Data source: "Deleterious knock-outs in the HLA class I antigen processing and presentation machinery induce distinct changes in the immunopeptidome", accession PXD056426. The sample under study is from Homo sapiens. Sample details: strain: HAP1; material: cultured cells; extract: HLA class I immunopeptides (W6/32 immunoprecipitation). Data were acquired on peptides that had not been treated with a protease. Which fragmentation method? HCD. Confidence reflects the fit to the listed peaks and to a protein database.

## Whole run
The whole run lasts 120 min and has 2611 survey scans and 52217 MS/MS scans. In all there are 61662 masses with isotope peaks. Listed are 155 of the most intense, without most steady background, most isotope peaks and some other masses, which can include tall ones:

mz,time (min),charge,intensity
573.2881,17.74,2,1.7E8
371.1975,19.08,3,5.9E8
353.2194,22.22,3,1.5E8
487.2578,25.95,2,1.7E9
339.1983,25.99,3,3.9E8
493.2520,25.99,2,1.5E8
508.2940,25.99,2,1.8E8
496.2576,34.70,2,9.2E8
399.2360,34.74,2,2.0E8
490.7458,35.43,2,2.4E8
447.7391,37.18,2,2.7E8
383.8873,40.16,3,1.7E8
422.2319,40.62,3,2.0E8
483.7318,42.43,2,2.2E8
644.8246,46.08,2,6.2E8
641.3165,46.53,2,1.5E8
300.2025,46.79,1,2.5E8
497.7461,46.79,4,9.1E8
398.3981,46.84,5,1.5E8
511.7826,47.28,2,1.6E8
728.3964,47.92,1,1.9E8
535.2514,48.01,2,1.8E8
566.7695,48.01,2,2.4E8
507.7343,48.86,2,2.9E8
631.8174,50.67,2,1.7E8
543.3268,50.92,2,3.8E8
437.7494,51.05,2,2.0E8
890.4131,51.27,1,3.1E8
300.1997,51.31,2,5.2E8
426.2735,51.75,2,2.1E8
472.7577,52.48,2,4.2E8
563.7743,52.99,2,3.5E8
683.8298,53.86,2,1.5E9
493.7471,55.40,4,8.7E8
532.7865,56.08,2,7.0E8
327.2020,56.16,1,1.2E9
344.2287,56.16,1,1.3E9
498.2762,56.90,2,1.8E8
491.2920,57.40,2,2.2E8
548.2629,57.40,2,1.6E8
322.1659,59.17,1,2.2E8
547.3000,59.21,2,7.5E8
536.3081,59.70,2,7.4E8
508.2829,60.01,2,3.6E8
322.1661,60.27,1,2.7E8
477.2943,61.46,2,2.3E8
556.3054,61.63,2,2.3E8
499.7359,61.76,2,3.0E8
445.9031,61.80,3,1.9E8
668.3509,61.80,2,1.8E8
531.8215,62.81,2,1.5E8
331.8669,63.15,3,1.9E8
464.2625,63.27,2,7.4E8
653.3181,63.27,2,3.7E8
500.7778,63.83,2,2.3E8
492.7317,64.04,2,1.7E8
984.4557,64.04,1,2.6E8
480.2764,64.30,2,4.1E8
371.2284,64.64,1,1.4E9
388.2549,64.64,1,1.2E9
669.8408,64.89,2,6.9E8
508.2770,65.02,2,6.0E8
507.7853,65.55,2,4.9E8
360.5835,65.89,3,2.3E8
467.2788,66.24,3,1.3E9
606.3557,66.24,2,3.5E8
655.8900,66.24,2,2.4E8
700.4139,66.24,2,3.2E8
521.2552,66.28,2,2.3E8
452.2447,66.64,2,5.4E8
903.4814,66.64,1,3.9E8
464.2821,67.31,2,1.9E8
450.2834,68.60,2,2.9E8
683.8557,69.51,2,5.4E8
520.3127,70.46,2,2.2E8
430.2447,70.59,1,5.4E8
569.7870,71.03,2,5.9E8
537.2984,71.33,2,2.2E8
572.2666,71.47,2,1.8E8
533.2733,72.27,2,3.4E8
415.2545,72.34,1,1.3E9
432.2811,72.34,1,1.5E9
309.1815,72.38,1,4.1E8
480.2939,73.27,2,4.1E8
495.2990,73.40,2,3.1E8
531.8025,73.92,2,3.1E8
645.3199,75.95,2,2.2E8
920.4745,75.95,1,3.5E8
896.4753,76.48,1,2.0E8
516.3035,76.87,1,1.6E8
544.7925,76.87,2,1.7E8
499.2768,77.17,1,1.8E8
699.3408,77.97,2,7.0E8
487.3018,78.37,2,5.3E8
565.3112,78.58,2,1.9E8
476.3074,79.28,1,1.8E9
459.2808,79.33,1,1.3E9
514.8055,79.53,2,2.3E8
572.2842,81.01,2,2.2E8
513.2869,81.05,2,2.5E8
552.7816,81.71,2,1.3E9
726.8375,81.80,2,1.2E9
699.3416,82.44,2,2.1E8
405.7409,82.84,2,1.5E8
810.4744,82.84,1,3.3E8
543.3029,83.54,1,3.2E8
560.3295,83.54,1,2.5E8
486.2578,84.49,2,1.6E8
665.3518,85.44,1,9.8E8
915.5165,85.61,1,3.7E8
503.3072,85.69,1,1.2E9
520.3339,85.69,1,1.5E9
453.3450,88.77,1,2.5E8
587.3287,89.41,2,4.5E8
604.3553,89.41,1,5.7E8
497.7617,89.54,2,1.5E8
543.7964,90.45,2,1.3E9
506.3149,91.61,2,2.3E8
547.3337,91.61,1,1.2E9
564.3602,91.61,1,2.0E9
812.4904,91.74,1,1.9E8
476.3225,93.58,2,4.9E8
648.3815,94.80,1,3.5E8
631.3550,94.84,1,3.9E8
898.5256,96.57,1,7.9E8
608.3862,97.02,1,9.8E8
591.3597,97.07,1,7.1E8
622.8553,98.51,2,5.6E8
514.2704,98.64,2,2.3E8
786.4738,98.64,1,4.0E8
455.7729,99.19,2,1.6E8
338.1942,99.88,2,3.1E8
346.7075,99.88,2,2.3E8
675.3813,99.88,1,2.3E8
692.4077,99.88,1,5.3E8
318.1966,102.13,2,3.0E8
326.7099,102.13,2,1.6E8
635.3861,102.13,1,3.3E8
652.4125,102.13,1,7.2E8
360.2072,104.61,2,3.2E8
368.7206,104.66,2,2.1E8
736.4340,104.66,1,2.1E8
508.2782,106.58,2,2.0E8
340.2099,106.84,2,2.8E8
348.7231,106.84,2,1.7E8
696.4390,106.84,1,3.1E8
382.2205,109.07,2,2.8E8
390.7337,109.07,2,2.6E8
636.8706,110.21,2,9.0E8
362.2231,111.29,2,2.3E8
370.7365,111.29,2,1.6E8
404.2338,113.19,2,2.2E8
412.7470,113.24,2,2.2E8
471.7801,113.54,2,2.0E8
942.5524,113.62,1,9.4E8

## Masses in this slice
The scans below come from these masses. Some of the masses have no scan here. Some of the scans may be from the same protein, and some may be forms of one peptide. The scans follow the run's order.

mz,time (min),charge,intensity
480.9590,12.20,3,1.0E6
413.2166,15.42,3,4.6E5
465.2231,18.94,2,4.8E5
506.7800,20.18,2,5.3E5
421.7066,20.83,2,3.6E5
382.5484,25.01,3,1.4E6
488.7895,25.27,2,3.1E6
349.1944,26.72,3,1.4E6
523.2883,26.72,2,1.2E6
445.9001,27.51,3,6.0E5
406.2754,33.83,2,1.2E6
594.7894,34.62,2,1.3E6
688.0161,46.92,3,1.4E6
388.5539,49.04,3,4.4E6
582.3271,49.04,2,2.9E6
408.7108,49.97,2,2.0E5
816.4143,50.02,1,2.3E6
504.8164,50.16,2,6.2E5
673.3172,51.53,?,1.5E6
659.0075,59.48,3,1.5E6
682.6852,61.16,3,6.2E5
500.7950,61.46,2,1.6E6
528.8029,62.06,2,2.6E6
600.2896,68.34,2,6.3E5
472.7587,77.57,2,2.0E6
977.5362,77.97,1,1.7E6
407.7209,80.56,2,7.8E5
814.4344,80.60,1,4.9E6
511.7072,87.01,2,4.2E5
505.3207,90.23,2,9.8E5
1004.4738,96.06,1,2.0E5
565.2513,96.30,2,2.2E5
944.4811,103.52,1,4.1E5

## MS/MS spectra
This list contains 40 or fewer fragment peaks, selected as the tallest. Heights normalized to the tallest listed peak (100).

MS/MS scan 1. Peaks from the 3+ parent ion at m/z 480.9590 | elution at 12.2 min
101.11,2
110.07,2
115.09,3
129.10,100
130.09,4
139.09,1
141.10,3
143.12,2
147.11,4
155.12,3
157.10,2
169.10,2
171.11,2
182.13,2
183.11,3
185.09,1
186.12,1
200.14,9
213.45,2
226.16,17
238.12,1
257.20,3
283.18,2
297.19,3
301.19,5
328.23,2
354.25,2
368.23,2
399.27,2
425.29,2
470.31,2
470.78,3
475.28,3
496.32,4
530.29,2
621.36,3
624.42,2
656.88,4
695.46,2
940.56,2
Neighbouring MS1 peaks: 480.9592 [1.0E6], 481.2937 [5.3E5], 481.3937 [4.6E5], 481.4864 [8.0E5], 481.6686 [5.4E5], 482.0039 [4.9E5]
Peptide candidates:
#1 KAVTTPGKKGATPGK | probable
From: Nucleolin (NCL, P19338)
Assignments:
147.11,y1
301.19,y3
530.29,y6
940.56,y10
470.78,y10++
621.36,y13++
656.88,y14++
200.14,b2
129.10,y1-H2O
130.09,y1-NH3
186.12,y2-H2O
283.18,y3-H2O
182.13,b2-H2O
183.11,b2-NH3
141.10,b3-H2O++
101.11,a1
475.28,prec-NH3+++

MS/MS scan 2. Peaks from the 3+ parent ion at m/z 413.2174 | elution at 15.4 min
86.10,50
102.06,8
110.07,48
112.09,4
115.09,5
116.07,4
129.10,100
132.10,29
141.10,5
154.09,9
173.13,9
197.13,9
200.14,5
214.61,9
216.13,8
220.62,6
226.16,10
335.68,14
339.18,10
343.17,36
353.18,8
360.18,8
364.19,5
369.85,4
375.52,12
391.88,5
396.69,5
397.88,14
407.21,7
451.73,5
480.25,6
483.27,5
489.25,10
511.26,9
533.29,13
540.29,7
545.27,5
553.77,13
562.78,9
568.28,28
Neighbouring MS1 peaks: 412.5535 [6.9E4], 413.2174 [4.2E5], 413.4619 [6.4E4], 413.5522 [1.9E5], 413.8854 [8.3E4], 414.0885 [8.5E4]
Peptide candidates:
#1 REGPAGHSKGEL | confident
From: DNA polymerase delta subunit 4 (POLD4, Q9HCU8)
Assignments:
132.10,y1
533.29,y5
335.68,y6++
364.19,y7++
343.17,b3
220.62,b4++
511.26,b5
568.28,b6
353.18,b7++
396.69,b8++
489.25,b10++
553.77,b11++
451.73,b9-H2O++
480.25,b10-H2O++
483.27,a5
540.29,a6
407.21,prec-H2O+++
216.13,internal SK
86.10,imm(L/I)
102.06,imm(E)
110.07,imm(H)
112.09,imm(R-NH3)

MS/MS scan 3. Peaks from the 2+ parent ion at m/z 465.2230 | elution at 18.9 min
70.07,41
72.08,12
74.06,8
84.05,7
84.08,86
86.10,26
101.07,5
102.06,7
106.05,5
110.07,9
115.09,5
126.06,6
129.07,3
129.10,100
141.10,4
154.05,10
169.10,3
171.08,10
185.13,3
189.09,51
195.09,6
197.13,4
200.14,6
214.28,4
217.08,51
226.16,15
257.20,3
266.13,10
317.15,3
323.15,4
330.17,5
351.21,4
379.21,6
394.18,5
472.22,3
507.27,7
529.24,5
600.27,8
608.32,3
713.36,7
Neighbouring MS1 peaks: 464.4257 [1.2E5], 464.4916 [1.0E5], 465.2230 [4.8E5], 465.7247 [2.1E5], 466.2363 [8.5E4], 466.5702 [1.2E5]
Peptide candidates:
#1 SELAGHQTS | confident
From: Large ribosomal subunit protein uL4 (RPL4, P36578)
Assignments:
106.05,y1
472.22,y4
529.24,y5
600.27,y6
713.36,y7
217.08,b2
330.17,b3
317.15,y3-H2O
189.09,a2
266.13,internal AGH
323.15,internal GHQ
379.21,internal LAGH
394.18,internal AGHQ
74.06,imm(T)
84.05,imm(E-H2O)
86.10,imm(L/I)
101.07,imm(Q)
102.06,imm(E)
110.07,imm(H)

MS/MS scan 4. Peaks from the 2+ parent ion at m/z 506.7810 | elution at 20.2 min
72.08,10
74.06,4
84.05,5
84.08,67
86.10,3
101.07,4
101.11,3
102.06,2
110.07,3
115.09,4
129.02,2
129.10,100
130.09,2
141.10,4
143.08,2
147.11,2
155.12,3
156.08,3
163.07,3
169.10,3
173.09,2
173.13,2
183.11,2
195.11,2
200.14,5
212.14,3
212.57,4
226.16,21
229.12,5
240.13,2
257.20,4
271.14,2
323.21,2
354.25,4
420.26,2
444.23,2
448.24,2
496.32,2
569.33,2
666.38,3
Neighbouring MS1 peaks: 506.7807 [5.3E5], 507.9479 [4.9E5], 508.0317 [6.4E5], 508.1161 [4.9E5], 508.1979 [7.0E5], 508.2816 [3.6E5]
Peptide candidates:
#1 KM[Oxidation]APPPKEV | probable
From: Nucleolin (NCL, P19338)
Assignments:
569.33,y5
666.38,y6
444.23,b4
271.14,b5++
448.24,b8++
229.12,y2-H2O
212.14,b2-CH4SO
101.11,a1
72.08,imm(V)
84.05,imm(E-H2O)
84.08,imm(K-NH3)
102.06,imm(E)

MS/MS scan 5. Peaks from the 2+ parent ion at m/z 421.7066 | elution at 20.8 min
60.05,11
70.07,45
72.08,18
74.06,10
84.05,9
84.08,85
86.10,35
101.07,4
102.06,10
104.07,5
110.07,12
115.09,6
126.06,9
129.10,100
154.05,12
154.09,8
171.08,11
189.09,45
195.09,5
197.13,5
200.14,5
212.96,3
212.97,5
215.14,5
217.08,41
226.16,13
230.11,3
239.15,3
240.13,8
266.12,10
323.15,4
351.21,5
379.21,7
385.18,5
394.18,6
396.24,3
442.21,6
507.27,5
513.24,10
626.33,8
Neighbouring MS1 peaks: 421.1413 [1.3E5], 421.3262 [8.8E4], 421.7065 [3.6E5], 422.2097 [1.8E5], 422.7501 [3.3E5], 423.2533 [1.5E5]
Against scan 3, the neutral mass is about 87.03 Da lighter. The peaks in common include that scan's b2. Moved by the same mass: that scan's y4 to 385.18 (y3 here), y5 to 442.21 (y4 here), y6 to 513.24 (y5 here), y7 to 626.33 (y6 here).
Peptide candidates:
#1 SELAGHQT | confident
From: Large ribosomal subunit protein uL4 (RPL4, P36578)
Assignments:
385.18,y3
442.21,y4
513.24,y5
626.33,y6
217.08,b2
102.06,y1-H2O
230.11,y2-H2O
60.05,a1
189.09,a2
266.12,internal AGH
323.15,internal GHQ
379.21,internal LAGH
394.18,internal AGHQ
74.06,imm(T)
84.05,imm(E-H2O)
86.10,imm(L/I)
101.07,imm(Q)
110.07,imm(H)

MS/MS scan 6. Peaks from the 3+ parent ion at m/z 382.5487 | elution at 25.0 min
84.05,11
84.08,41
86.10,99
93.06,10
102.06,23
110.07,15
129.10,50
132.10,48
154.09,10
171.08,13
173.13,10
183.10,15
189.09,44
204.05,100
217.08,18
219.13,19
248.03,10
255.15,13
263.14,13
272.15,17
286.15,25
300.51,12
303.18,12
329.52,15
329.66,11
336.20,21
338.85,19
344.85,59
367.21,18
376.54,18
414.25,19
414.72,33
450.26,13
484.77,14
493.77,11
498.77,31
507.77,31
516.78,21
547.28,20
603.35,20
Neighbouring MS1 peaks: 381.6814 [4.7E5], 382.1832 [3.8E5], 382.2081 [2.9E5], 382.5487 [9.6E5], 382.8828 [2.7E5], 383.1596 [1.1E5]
Peptide candidates:
#1 REKEERVSL | confident
From: Protocadherin Fat 4 (FAT4, Q6V0I7)
Assignments:
132.10,y1
219.13,y2
603.35,y5
286.15,b2
414.25,b3
272.15,b4++
414.72,b6++
507.77,b8++
263.14,b4-H2O++
498.77,b8-H2O++
376.54,prec-H2O+++
84.05,imm(E-H2O)
84.08,imm(K-NH3)
86.10,imm(L/I)
102.06,imm(E)

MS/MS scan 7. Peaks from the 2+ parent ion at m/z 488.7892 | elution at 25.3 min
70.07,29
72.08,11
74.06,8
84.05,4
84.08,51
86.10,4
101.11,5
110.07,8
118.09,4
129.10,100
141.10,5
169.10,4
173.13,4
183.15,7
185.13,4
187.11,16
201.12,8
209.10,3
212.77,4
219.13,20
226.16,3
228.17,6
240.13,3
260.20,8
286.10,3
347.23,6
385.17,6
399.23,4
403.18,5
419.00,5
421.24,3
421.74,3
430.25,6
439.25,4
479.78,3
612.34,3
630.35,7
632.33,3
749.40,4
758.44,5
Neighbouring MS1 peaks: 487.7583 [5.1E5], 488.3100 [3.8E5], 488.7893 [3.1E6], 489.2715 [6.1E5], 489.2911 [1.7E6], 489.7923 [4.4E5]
Peptide candidates:
#1 KVDSTVKTV | confident
From: Poly(A) polymerase gamma (PAPOLG, Q9BWT3)
Assignments:
118.09,y1
219.13,y2
347.23,y3
749.40,y7
228.17,b2
630.35,b6
758.44,b7
430.25,b8++
201.12,y2-H2O
612.34,b6-H2O
421.24,b8-H2O++
421.74,b8-NH3++
101.11,a1
479.78,prec-H2O++
403.18,internal VDST
72.08,imm(V)
74.06,imm(T)
84.08,imm(K-NH3)

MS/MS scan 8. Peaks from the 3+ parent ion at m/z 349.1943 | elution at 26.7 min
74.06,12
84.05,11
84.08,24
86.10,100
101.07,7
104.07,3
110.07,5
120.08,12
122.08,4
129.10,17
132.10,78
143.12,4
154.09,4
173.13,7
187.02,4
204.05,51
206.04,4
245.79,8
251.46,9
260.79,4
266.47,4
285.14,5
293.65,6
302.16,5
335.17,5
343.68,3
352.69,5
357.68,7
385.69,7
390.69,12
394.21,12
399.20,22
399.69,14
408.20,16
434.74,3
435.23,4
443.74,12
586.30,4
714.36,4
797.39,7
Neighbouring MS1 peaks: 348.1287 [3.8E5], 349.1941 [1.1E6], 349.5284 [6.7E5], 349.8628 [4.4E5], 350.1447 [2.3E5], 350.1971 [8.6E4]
Peptide candidates:
#1 KERGDQTVL | confident
From: Recombining binding protein suppressor of hairless (RBPJ, Q06330)
Assignments:
132.10,y1
586.30,b5
293.65,b5++
714.36,b6
357.68,b6++
408.20,b7++
285.14,b5-NH3++
797.39,b7-H2O
399.20,b7-H2O++
399.69,b7-NH3++
74.06,imm(T)
84.05,imm(E-H2O)
84.08,imm(K-NH3)
86.10,imm(L/I)
101.07,imm(Q)

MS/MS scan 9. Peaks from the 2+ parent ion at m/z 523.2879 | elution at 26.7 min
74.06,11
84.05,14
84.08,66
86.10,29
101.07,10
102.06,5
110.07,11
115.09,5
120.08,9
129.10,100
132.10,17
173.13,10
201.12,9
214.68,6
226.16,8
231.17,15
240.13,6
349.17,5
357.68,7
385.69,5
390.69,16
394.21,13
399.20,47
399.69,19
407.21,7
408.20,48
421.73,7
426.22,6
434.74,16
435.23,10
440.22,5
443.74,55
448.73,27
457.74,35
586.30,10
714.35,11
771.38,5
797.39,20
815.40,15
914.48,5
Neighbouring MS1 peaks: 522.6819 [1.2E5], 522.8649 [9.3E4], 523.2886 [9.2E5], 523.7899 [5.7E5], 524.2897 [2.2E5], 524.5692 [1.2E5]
Same neutral mass as scan 8, at another charge and at about the same time. Recurring here: scan 8's b5, b6, b6++, b7++ and y1.
Peptide candidates:
#1 KERGDQTVL | probable
#2 KDRADQTVL | unlikely
From: Recombining binding protein suppressor of hairless (RBPJ, Q06330)
Assignments (top candidate):
132.10,y1
231.17,y2
586.30,b5
714.35,b6
357.68,b6++
815.40,b7
408.20,b7++
914.48,b8
457.74,b8++
240.13,b2-H2O
349.17,b6-NH3++
797.39,b7-H2O
399.20,b7-H2O++
399.69,b7-NH3++
448.73,b8-H2O++
173.13,internal TV-CO
201.12,internal TV
74.06,imm(T)
84.05,imm(E-H2O)
84.08,imm(K-NH3)
86.10,imm(L/I)
101.07,imm(Q)
102.06,imm(E)

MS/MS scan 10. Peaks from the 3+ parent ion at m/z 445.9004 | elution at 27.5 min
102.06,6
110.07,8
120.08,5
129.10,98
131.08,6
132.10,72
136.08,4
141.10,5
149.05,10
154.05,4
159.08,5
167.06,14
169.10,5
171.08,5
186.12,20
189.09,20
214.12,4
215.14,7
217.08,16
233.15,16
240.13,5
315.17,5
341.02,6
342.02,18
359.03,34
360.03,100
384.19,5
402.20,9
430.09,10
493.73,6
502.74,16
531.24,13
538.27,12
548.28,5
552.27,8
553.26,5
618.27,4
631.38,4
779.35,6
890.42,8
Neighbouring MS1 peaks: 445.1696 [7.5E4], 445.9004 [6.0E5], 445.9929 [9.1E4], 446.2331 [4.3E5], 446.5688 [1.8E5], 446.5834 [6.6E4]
Peptide candidates:
#1 SEKGESSGKNVTL | confident
From: Large ribosomal subunit protein uL4 (RPL4, P36578)
Assignments:
132.10,y1
233.15,y2
631.38,y6
217.08,b2
402.20,b4
531.24,b5
618.27,b6
890.42,b9
502.74,b10++
552.27,b11++
215.14,y2-H2O
384.19,b4-H2O
493.73,b10-H2O++
189.09,a2
315.17,internal EKG
102.06,imm(E)

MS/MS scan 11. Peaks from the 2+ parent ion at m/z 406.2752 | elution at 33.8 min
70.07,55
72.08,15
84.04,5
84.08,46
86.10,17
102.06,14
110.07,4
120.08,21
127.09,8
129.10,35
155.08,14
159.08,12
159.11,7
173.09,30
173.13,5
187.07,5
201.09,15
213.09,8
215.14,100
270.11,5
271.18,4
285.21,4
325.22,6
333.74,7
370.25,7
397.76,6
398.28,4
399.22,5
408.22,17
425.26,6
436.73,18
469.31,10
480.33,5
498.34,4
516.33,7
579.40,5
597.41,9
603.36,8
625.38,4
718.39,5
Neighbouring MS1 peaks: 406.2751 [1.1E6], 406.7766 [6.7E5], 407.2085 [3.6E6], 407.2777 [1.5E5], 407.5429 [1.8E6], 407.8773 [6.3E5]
Peptide candidates:
#1 KAAKVVPV | probable
From: Nucleolin (NCL, P19338)
Assignments:
215.14,y2
271.18,b3
498.34,b5
597.41,b6
480.33,b5-H2O
579.40,b6-H2O
397.76,prec-NH3++
370.25,internal AAKV
398.28,internal AKVV
70.07,imm(P)
72.08,imm(V)
84.08,imm(K-NH3)

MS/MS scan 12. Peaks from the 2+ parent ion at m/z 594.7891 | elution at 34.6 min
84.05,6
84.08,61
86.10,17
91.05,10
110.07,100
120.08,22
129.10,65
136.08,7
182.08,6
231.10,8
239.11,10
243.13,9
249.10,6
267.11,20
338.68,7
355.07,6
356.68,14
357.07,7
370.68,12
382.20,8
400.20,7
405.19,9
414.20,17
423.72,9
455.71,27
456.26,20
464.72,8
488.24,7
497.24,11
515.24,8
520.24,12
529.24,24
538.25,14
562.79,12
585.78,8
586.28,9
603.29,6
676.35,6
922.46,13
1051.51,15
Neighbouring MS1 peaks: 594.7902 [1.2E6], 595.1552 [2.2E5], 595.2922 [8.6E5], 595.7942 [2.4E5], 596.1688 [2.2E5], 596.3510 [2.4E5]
Peptide candidates:
#1 HEEDRKDFL | confident
From: Nuclear receptor coactivator 3 (NCOA3, Q9Y6Q9)
Assignments:
922.46,y7
1051.51,y8
267.11,b2
455.71,b7++
529.24,b8++
249.10,b2-H2O
520.24,b8-H2O++
239.11,a2
585.78,prec-H2O++
84.05,imm(E-H2O)
84.08,imm(K-NH3)
86.10,imm(L/I)
110.07,imm(H)
120.08,imm(F)
586.28,prec-H2O++ 13C

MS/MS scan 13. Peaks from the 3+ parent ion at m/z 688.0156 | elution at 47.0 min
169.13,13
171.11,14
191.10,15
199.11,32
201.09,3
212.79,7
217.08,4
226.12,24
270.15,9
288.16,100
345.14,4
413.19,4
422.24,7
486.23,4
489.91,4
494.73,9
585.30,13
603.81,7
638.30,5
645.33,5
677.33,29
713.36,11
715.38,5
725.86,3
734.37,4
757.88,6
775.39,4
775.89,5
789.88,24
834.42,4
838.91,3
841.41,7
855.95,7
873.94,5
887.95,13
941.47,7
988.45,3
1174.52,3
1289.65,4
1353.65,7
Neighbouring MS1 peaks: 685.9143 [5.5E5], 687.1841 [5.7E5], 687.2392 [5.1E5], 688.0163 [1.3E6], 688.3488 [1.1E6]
Peptide candidates:
#1 SEQKGGKPEPPAM[Oxidation]PQPVPTA | confident
From: Small ribosomal subunit protein uS3 (RPS3, P23396)
Assignments:
191.10,y2
288.16,y3
217.08,b2
345.14,b3
715.38,b7
941.47,b9
603.81,b12++
1353.65,b13
677.33,b13++
725.86,b14++
789.88,b15++
887.95,b17++
270.15,y3-H2O
757.88,y15-H2O++
1289.65,b13-CH4SO
171.11,internal PT-CO
199.11,internal PT
226.12,internal PQ
413.19,internal PPAM[Oxidation]
422.24,internal PQPV
638.30,internal PPAM[Oxidation]PQ

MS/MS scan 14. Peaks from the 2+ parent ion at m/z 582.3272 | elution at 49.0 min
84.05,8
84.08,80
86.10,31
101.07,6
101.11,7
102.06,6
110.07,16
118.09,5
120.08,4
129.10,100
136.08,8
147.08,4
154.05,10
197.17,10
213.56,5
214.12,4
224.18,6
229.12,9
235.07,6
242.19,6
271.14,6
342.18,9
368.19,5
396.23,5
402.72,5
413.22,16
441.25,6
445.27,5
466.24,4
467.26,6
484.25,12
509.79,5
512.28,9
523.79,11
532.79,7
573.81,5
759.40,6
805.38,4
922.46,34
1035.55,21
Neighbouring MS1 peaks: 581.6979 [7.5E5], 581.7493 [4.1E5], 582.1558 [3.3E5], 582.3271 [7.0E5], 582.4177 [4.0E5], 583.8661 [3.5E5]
Peptide candidates:
#1 KLYQRDLEV | confident
From: RAD51-associated protein 1 (RAD51AP1, Q96B01)
Assignments:
118.09,y1
759.40,y6
922.46,y7
1035.55,y8
242.19,b2
402.72,b6++
523.79,b8++
229.12,y2-H2O
224.18,b2-H2O
101.11,a1
573.81,prec-NH3++
84.05,imm(E-H2O)
84.08,imm(K-NH3)
86.10,imm(L/I)
101.07,imm(Q)
102.06,imm(E)
136.08,imm(Y)

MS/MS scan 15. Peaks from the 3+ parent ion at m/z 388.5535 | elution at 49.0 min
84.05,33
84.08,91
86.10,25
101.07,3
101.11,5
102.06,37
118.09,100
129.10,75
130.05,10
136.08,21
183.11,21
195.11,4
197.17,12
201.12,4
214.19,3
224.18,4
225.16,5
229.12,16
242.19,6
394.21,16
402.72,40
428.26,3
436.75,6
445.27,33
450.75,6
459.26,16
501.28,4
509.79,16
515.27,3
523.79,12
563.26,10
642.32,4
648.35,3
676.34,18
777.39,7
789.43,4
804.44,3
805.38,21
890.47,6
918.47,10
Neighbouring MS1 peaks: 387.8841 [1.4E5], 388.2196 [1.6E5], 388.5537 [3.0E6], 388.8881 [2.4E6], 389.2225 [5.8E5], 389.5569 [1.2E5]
The same neutral mass as scan 14, in a different charge state and at about the same time. The peaks in common include scan 14's b2, b6++, b8++ and y1.
Peptide candidates:
#1 KLYQRDLEV | confident
From: RAD51-associated protein 1 (RAD51AP1, Q96B01)
Assignments:
118.09,y1
242.19,b2
804.44,b6
402.72,b6++
459.26,b7++
523.79,b8++
229.12,y2-H2O
224.18,b2-H2O
225.16,b2-NH3
394.21,b6-NH3++
450.75,b7-NH3++
515.27,b8-NH3++
101.11,a1
214.19,a2
563.26,internal YQRD
84.05,imm(E-H2O)
84.08,imm(K-NH3)
86.10,imm(L/I)
101.07,imm(Q)
102.06,imm(E)
136.08,imm(Y)

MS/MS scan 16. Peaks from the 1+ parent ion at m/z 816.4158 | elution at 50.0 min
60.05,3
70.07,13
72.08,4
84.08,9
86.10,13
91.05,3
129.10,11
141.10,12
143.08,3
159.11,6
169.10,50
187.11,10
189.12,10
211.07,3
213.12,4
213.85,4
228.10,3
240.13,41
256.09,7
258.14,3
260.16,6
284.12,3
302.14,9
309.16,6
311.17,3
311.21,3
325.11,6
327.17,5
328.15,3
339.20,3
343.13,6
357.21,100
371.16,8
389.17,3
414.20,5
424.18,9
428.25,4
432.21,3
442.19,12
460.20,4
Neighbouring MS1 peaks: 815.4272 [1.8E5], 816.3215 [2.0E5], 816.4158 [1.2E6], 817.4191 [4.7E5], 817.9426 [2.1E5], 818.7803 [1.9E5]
Peptide candidates:
#1 SVDSAPAAV | confident
From: RAD51-associated protein 1 (RAD51AP1, Q96B01)
Assignments:
189.12,y2
260.16,y3
357.21,y4
428.25,y5
187.11,b2
302.14,b3
389.17,b4
460.20,b5
339.20,y4-H2O
371.16,b4-H2O
442.19,b5-H2O
60.05,a1
159.11,a2
432.21,a5
141.10,internal AP-CO
143.08,internal AA
169.10,internal AP
240.13,internal APA
311.17,internal APAA
327.17,internal SAPA
70.07,imm(P)
72.08,imm(V)

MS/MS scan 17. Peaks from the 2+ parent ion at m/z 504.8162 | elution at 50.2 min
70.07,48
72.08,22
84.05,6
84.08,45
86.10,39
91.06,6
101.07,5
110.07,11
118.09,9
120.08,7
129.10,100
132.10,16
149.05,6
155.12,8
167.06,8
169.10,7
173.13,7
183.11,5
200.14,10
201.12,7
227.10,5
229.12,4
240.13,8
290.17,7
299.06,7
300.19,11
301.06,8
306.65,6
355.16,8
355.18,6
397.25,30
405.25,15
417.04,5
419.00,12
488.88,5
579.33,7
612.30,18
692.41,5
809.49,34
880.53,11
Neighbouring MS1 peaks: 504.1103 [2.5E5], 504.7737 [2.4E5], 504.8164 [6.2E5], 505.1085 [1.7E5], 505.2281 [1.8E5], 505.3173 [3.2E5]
Peptide candidates:
#1 KAPIRPDIV | probable
From: Large ribosomal subunit protein uL4 (RPL4, P36578)
Assignments:
118.09,y1
809.49,y7
405.25,y7++
880.53,y8
200.14,b2
183.11,b2-NH3
579.33,internal PIRPD
692.41,internal PIRPDI
70.07,imm(P)
72.08,imm(V)
84.08,imm(K-NH3)
86.10,imm(L/I)

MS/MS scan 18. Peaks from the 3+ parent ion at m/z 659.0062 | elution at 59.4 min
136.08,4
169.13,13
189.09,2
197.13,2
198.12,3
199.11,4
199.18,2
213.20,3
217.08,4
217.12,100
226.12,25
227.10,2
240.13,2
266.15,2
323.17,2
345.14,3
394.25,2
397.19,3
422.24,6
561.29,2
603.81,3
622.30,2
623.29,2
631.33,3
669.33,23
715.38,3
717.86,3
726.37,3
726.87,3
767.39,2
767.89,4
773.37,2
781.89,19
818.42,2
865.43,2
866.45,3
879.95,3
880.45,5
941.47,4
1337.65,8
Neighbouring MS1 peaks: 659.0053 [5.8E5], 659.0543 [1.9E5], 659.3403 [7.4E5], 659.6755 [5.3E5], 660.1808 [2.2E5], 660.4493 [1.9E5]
Relative to scan 13, this peptide measures about 87.03 Da lighter. Shared peaks include that scan's b2, b3, b7, b9 and b12++.
Peptide candidates:
#1 SEQKGGKPEPPAMPQPVPT | confident
From: Small ribosomal subunit protein uS3 (RPS3, P23396)
Assignments:
217.12,y2
217.08,b2
345.14,b3
715.38,b7
941.47,b9
603.81,b12++
1337.65,b13
669.33,b13++
717.86,b14++
781.89,b15++
879.95,b17++
199.11,y2-H2O
773.37,b15-NH3++
189.09,a2
169.13,internal PV-CO
197.13,internal PV
198.12,internal PQ-CO
226.12,internal PQ
227.10,internal PE
266.15,internal PPA
323.17,internal PQP
397.19,internal PPAM
422.24,internal PQPV
622.30,internal PPAMPQ
623.29,internal PEPPAM
880.45,b17++ 13C

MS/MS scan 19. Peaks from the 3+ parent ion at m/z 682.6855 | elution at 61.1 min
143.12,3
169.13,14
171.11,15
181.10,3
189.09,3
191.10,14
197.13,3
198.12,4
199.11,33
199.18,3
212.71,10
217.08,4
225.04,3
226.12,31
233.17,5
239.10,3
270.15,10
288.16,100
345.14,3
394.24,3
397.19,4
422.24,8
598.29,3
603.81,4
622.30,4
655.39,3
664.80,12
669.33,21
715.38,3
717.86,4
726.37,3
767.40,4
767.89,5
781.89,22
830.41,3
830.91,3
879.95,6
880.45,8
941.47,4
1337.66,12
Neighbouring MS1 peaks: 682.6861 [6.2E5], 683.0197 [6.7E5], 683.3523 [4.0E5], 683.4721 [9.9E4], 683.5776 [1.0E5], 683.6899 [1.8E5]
Against scan 13, this peptide measures about 15.99 Da lighter. Recurring here: that scan's b2, b3, b7, b9, b12++, y2 and y3. Moved by the same mass, divided by the ion's charge: scan 13's b13 to 1337.66, b13++ to 669.33, b14++ to 717.86, b15++ to 781.89, b17++ to 879.95.
Peptide candidates:
#1 SEQKGGKPEPPAMPQPVPTA | confident
From: Small ribosomal subunit protein uS3 (RPS3, P23396)
Assignments:
191.10,y2
288.16,y3
217.08,b2
345.14,b3
715.38,b7
941.47,b9
603.81,b12++
1337.66,b13
669.33,b13++
717.86,b14++
781.89,b15++
830.41,b16++
879.95,b17++
270.15,y3-H2O
189.09,a2
169.13,internal PV-CO
171.11,internal PT-CO
181.10,internal PT-H2O
197.13,internal PV
198.12,internal PQ-CO
199.11,internal PT
226.12,internal PQ
397.19,internal PPAM
422.24,internal PQPV
622.30,internal PPAMPQ
830.91,b16++ 13C
880.45,b17++ 13C

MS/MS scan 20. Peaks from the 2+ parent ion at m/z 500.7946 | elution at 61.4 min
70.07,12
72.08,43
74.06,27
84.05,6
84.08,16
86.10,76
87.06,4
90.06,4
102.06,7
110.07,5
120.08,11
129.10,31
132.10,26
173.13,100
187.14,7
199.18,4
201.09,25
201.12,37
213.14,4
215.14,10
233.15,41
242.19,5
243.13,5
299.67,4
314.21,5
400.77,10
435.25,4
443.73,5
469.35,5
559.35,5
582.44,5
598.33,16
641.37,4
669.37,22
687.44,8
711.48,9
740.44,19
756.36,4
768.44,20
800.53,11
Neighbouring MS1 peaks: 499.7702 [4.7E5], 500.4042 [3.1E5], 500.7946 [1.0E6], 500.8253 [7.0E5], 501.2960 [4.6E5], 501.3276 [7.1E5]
Peptide candidates:
#1 RLAQEAVTL | confident
From: Dual E2 ubiquitin-conjugating enzyme/E3 ubiquitin-protein ligase BIRC6 (BIRC6, Q9NR09)
Assignments:
132.10,y1
233.15,y2
598.33,b5
299.67,b5++
669.37,b6
768.44,b7
435.25,b8++
215.14,y2-H2O
314.21,y3-H2O
641.37,a6
740.44,a7
173.13,internal VT-CO
201.09,internal EA
201.12,internal VT
72.08,imm(V)
74.06,imm(T)
84.05,imm(E-H2O)
86.10,imm(L/I)
102.06,imm(E)

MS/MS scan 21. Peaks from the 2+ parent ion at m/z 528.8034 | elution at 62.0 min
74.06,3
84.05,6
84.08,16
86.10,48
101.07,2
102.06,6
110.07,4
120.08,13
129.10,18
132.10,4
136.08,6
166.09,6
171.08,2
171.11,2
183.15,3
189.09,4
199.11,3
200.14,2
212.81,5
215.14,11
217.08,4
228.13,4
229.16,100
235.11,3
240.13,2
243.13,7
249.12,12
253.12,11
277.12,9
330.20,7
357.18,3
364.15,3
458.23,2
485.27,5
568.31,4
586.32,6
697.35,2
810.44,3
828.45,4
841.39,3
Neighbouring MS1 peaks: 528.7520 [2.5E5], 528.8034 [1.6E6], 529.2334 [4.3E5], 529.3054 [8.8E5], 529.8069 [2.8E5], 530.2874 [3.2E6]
Peptide candidates:
#1 IEKNLETPL | likely
#2 ELNEKLTPL | unlikely
From: Adenylate kinase 2, mitochondrial (AK2, P54819), if the peptide is right
Assignments (top candidate):
132.10,y1
229.16,y2
330.20,y3
243.13,b2
485.27,b4
828.45,b7
810.44,b7-H2O
215.14,a2
171.11,internal TP-CO
199.11,internal TP
200.14,internal NL-CO
228.13,internal NL
357.18,internal NLE
458.23,internal NLET
74.06,imm(T)
84.05,imm(E-H2O)
84.08,imm(K-NH3)
86.10,imm(L/I)
102.06,imm(E)

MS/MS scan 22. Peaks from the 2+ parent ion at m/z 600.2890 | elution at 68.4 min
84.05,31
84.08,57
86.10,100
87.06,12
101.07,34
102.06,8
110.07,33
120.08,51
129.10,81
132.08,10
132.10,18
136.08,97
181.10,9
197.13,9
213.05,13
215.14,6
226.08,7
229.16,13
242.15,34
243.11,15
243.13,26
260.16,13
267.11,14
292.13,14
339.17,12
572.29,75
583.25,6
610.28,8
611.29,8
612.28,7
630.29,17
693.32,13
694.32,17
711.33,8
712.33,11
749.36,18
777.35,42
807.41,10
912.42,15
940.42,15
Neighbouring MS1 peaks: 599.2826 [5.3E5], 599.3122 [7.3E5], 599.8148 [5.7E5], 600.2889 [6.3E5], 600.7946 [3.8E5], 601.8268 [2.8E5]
Peptide candidates:
#1 REEQSFYQL | confident
From: Protocadherin Fat 4 (FAT4, Q6V0I7)
Assignments:
132.10,y1
260.16,y2
630.29,b5
777.35,b6
940.42,b7
242.15,y2-H2O
243.13,y2-NH3
612.28,b5-H2O
749.36,a6
912.42,a7
84.05,imm(E-H2O)
86.10,imm(L/I)
101.07,imm(Q)
102.06,imm(E)
120.08,imm(F)
136.08,imm(Y)

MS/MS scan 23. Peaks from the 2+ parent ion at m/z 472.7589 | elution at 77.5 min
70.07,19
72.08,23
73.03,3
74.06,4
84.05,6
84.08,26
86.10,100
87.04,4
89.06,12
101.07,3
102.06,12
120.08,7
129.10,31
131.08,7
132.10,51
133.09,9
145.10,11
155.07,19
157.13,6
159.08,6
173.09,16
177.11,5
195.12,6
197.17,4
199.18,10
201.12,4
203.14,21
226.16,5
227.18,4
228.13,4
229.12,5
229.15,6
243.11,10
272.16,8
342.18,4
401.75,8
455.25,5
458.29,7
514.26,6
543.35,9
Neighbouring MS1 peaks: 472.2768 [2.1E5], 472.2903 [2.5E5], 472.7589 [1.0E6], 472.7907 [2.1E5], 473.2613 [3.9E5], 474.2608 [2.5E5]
Peptide candidates:
#1 SAINQVEAL | confident
From: Dual E2 ubiquitin-conjugating enzyme/E3 ubiquitin-protein ligase BIRC6 (BIRC6, Q9NR09)
Assignments:
132.10,y1
203.14,y2
159.08,b2
272.16,b3
514.26,b5
131.08,a2
201.12,internal VE-CO
228.13,internal IN
229.12,internal VE
243.11,internal NQ
342.18,internal NQV
72.08,imm(V)
84.05,imm(E-H2O)
86.10,imm(L/I)
101.07,imm(Q)
102.06,imm(E)

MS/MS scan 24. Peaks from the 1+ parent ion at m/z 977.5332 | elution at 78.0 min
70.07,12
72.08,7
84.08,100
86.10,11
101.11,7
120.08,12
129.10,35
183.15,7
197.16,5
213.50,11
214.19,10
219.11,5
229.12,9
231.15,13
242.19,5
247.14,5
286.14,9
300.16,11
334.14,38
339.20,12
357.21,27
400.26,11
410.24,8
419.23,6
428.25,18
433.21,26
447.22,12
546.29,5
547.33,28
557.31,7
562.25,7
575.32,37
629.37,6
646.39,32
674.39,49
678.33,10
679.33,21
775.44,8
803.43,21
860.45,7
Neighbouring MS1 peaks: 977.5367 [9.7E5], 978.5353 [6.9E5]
Peptide candidates:
#1 KLDAFVEGV | confident
From: V-type proton ATPase subunit C 1 (ATP6V1C1, P21283)
Assignments:
242.19,b2
357.21,b3
428.25,b4
575.32,b5
674.39,b6
803.43,b7
860.45,b8
286.14,y3-H2O
410.24,b4-H2O
557.31,b5-H2O
101.11,a1
214.19,a2
400.26,a4
547.33,a5
646.39,a6
775.44,a7
300.16,internal LDA
334.14,internal DAF
433.21,internal DAFV
447.22,internal LDAF
72.08,imm(V)
84.08,imm(K-NH3)
86.10,imm(L/I)
120.08,imm(F)

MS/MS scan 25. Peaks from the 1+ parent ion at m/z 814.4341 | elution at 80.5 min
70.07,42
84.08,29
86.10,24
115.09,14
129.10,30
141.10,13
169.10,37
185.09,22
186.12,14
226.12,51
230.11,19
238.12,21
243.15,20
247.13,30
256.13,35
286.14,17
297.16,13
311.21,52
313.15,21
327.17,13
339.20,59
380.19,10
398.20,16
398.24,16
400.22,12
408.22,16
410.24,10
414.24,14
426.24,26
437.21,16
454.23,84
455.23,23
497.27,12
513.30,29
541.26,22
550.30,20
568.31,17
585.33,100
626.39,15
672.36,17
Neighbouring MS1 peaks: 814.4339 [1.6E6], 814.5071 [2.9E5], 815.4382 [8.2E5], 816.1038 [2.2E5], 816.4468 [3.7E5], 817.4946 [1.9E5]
Peptide candidates:
#1 AASPAGLDL | confident
From: Zinc finger and BTB domain-containing protein 7B (ZBTB7B, O15156)
Assignments:
247.13,y2
585.33,y6
672.36,y7
230.11,b3
327.17,b4
398.20,b5
455.23,b6
568.31,b7
380.19,b5-H2O
437.21,b6-H2O
550.30,b7-H2O
115.09,a2
226.12,internal PAG
238.12,internal ASP-H2O
256.13,internal ASP
286.14,internal GLD
313.15,internal SPAG
339.20,internal PAGL
454.23,internal PAGLD
70.07,imm(P)
86.10,imm(L/I)

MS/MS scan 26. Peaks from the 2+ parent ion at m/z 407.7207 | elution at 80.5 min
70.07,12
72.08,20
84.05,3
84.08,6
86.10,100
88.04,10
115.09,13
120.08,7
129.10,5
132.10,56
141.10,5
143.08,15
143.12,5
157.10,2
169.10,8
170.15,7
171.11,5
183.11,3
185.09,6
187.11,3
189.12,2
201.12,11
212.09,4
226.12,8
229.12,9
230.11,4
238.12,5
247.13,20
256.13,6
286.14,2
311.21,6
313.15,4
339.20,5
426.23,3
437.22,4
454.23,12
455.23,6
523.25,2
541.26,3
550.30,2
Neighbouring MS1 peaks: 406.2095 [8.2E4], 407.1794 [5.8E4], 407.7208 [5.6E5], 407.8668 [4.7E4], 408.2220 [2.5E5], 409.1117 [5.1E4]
The same neutral mass as scan 25, at another charge and at about the same time. The peaks in common include scan 25's b3, b6 and y2.
Peptide candidates:
#1 AASPAGLDL | confident
From: Zinc finger and BTB domain-containing protein 7B (ZBTB7B, O15156)
Assignments:
132.10,y1
247.13,y2
143.08,b2
230.11,b3
455.23,b6
229.12,y2-H2O
437.22,b6-H2O
550.30,b7-H2O
115.09,a2
141.10,internal PA-CO
143.12,internal GL-CO
157.10,internal SP-CO
169.10,internal PA
171.11,internal GL
185.09,internal SP
226.12,internal PAG
238.12,internal ASP-H2O
256.13,internal ASP
286.14,internal GLD
313.15,internal SPAG
339.20,internal PAGL
454.23,internal PAGLD
70.07,imm(P)
86.10,imm(L/I)
88.04,imm(D)

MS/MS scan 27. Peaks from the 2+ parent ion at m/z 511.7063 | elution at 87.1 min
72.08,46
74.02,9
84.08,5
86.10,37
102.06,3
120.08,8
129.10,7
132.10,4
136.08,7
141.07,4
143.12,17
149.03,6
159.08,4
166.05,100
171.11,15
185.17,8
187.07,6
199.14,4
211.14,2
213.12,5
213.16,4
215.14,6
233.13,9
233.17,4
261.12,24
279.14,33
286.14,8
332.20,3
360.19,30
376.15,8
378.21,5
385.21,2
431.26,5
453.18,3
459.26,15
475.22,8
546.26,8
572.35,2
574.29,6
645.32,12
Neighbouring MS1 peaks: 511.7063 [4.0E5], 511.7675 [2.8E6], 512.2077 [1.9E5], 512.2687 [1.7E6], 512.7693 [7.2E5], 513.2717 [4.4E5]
Peptide candidates: none found

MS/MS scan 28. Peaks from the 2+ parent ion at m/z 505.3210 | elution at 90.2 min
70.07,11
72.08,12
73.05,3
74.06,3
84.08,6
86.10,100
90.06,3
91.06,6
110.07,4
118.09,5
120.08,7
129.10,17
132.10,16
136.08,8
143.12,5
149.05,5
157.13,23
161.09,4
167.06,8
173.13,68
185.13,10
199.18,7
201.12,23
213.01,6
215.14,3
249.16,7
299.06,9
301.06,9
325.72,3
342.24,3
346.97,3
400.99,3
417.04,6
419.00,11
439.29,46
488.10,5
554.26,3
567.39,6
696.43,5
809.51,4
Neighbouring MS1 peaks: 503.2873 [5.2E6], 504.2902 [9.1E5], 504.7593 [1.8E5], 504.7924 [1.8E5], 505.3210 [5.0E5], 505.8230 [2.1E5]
Peptide candidates:
#1 SLIEKPPIL | confident
From: Mediator of RNA polymerase II transcription subunit 19 (MED19, A0JLT2)
Assignments:
132.10,y1
342.24,y3
439.29,y4
567.39,y5
696.43,y6
809.51,y7
201.12,b2
173.13,a2
70.07,imm(P)
84.08,imm(K-NH3)
86.10,imm(L/I)

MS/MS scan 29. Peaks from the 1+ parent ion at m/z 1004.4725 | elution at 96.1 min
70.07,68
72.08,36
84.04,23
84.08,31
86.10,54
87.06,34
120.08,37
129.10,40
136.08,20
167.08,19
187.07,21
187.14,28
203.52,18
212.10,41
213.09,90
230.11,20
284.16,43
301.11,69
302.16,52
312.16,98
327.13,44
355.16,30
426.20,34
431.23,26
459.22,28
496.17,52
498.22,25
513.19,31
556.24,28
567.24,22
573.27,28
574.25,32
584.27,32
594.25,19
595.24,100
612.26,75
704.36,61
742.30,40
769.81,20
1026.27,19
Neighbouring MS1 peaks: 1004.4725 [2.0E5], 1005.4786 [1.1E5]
Peptide candidates:
#1 GENPDVFNL | confident
From: Membrane-associated phosphatidylinositol transfer protein 2 (PITPNM2, Q9BZ72)
Assignments:
704.36,y6
187.07,b2
301.11,b3
513.19,b5
612.26,b6
496.17,b5-NH3
594.25,b6-H2O
595.24,b6-NH3
742.30,b7-NH3
584.27,a6
212.10,internal NP
213.09,internal PD
312.16,internal PDV
327.13,internal NPD
426.20,internal NPDV
459.22,internal PDVF
573.27,internal PDVFN
70.07,imm(P)
72.08,imm(V)
84.04,imm(E-H2O)
86.10,imm(L/I)
87.06,imm(N)
120.08,imm(F)

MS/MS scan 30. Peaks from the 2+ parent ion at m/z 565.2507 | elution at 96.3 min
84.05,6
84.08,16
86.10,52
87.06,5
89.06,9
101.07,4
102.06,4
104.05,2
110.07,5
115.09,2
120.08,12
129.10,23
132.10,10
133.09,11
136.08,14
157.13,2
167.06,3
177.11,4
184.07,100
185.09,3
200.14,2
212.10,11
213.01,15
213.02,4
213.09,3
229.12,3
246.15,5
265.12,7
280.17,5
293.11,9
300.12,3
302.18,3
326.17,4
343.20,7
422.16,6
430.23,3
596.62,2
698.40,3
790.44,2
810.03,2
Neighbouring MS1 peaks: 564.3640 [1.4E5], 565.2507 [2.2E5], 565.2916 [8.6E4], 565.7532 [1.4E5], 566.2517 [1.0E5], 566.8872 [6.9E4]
Peptide candidates:
#1 YEEMFSPNI | confident
From: G2/mitotic-specific cyclin-B2 (CCNB2, O95067)
Assignments:
132.10,y1
246.15,y2
343.20,y3
430.23,y4
293.11,b2
422.16,b3
229.12,y2-NH3
326.17,y3-NH3
265.12,a2
84.05,imm(E-H2O)
86.10,imm(L/I)
87.06,imm(N)
102.06,imm(E)
104.05,imm(M)
120.08,imm(F)
136.08,imm(Y)

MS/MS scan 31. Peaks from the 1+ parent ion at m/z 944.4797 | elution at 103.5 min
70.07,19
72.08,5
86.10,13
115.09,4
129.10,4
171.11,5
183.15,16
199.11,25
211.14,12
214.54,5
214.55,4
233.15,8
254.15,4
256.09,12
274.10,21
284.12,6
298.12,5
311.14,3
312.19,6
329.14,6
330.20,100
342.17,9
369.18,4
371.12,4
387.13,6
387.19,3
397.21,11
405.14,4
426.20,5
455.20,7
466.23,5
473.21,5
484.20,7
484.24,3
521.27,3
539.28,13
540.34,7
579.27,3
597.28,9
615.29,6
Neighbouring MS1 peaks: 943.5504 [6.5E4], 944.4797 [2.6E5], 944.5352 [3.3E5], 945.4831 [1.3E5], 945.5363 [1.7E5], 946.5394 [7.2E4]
Peptide candidates:
#1 GESMPIPTI | confident
From: Poly(A) polymerase gamma (PAPOLG, Q9BWT3)
Assignments:
233.15,y2
330.20,y3
540.34,y5
274.10,b3
405.14,b4
312.19,y3-H2O
387.13,b4-H2O
171.11,internal PT-CO
183.15,internal PI-CO
199.11,internal PT
211.14,internal PI
70.07,imm(P)
86.10,imm(L/I)

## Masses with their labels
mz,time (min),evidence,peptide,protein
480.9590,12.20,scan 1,KAVTTPGKKGATPGK,NCL
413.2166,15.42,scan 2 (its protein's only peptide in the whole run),REGPAGHSKGEL,POLD4 (rests on one peptide)
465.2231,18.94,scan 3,SELAGHQTS,RPL4
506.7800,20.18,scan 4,KM[Oxidation]APPPKEV,NCL
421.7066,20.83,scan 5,SELAGHQT,RPL4
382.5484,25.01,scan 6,REKEERVSL,FAT4
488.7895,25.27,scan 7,KVDSTVKTV,PAPOLG
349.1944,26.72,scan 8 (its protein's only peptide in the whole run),KERGDQTVL,RBPJ (rests on one peptide)
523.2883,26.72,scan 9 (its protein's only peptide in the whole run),KERGDQTVL,RBPJ (rests on one peptide)
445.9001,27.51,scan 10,SEKGESSGKNVTL,RPL4
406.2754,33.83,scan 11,KAAKVVPV,NCL
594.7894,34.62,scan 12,HEEDRKDFL,NCOA3
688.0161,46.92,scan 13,SEQKGGKPEPPAM[Oxidation]PQPVPTA,RPS3
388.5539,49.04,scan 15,KLYQRDLEV,RAD51AP1
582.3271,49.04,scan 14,KLYQRDLEV,RAD51AP1
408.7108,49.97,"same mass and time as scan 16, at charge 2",SVDSAPAAV,RAD51AP1
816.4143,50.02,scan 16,SVDSAPAAV,RAD51AP1
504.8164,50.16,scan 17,KAPIRPDIV,RPL4
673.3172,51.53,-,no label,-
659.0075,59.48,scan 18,SEQKGGKPEPPAMPQPVPT,RPS3
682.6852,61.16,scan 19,SEQKGGKPEPPAMPQPVPTA,RPS3
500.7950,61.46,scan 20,RLAQEAVTL,BIRC6
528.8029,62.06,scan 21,IEKNLETPL (uncertain),"AK2, if the peptide is right"
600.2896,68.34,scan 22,REEQSFYQL,FAT4
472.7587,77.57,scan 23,SAINQVEAL,BIRC6
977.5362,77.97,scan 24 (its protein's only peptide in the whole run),KLDAFVEGV,ATP6V1C1 (rests on one peptide)
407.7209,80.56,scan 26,AASPAGLDL,ZBTB7B
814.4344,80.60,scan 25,AASPAGLDL,ZBTB7B
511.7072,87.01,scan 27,no label,-
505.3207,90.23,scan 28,SLIEKPPIL,MED19
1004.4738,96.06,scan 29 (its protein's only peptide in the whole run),GENPDVFNL,PITPNM2 (rests on one peptide)
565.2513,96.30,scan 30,YEEMFSPNI,CCNB2
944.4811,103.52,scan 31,GESMPIPTI,PAPOLG

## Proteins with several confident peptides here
- Scans 1, 4 and 11: 3 peptides of Nucleolin (NCL, P19338). These scans cover residues 16-24, 102-116 and 220-227 of its 710 residues.
- Scans 3, 5, 10 and 17: 4 peptides of Large ribosomal subunit protein uL4 (RPL4, P36578). These scans cover residues 12-24, 29-37 and 55-63 of its 427 residues.
- Scans 6 and 22: 2 peptides of Protocadherin Fat 4 (FAT4, Q6V0I7). These scans cover residues 856-864 and 3363-3371 of its 4981 residues.
- Scans 7 and 31: 2 peptides of Poly(A) polymerase gamma (PAPOLG, Q9BWT3). These scans cover residues 590-598 and 690-698 of its 736 residues.
- Scans 13, 18 and 19: 2 peptides of Small ribosomal subunit protein uS3 (RPS3, P23396). These scans cover residues 224-243 of its 243 residues.
- Scans 14, 15 and 16: 2 peptides of RAD51-associated protein 1 (RAD51AP1, Q96B01). These scans cover residues 93-101 and 260-268 of its 352 residues.
- Scans 20 and 23: 2 peptides of Dual E2 ubiquitin-conjugating enzyme/E3 ubiquitin-protein ligase BIRC6 (BIRC6, Q9NR09). These scans cover residues 758-766 and 4577-4585 of its 4857 residues.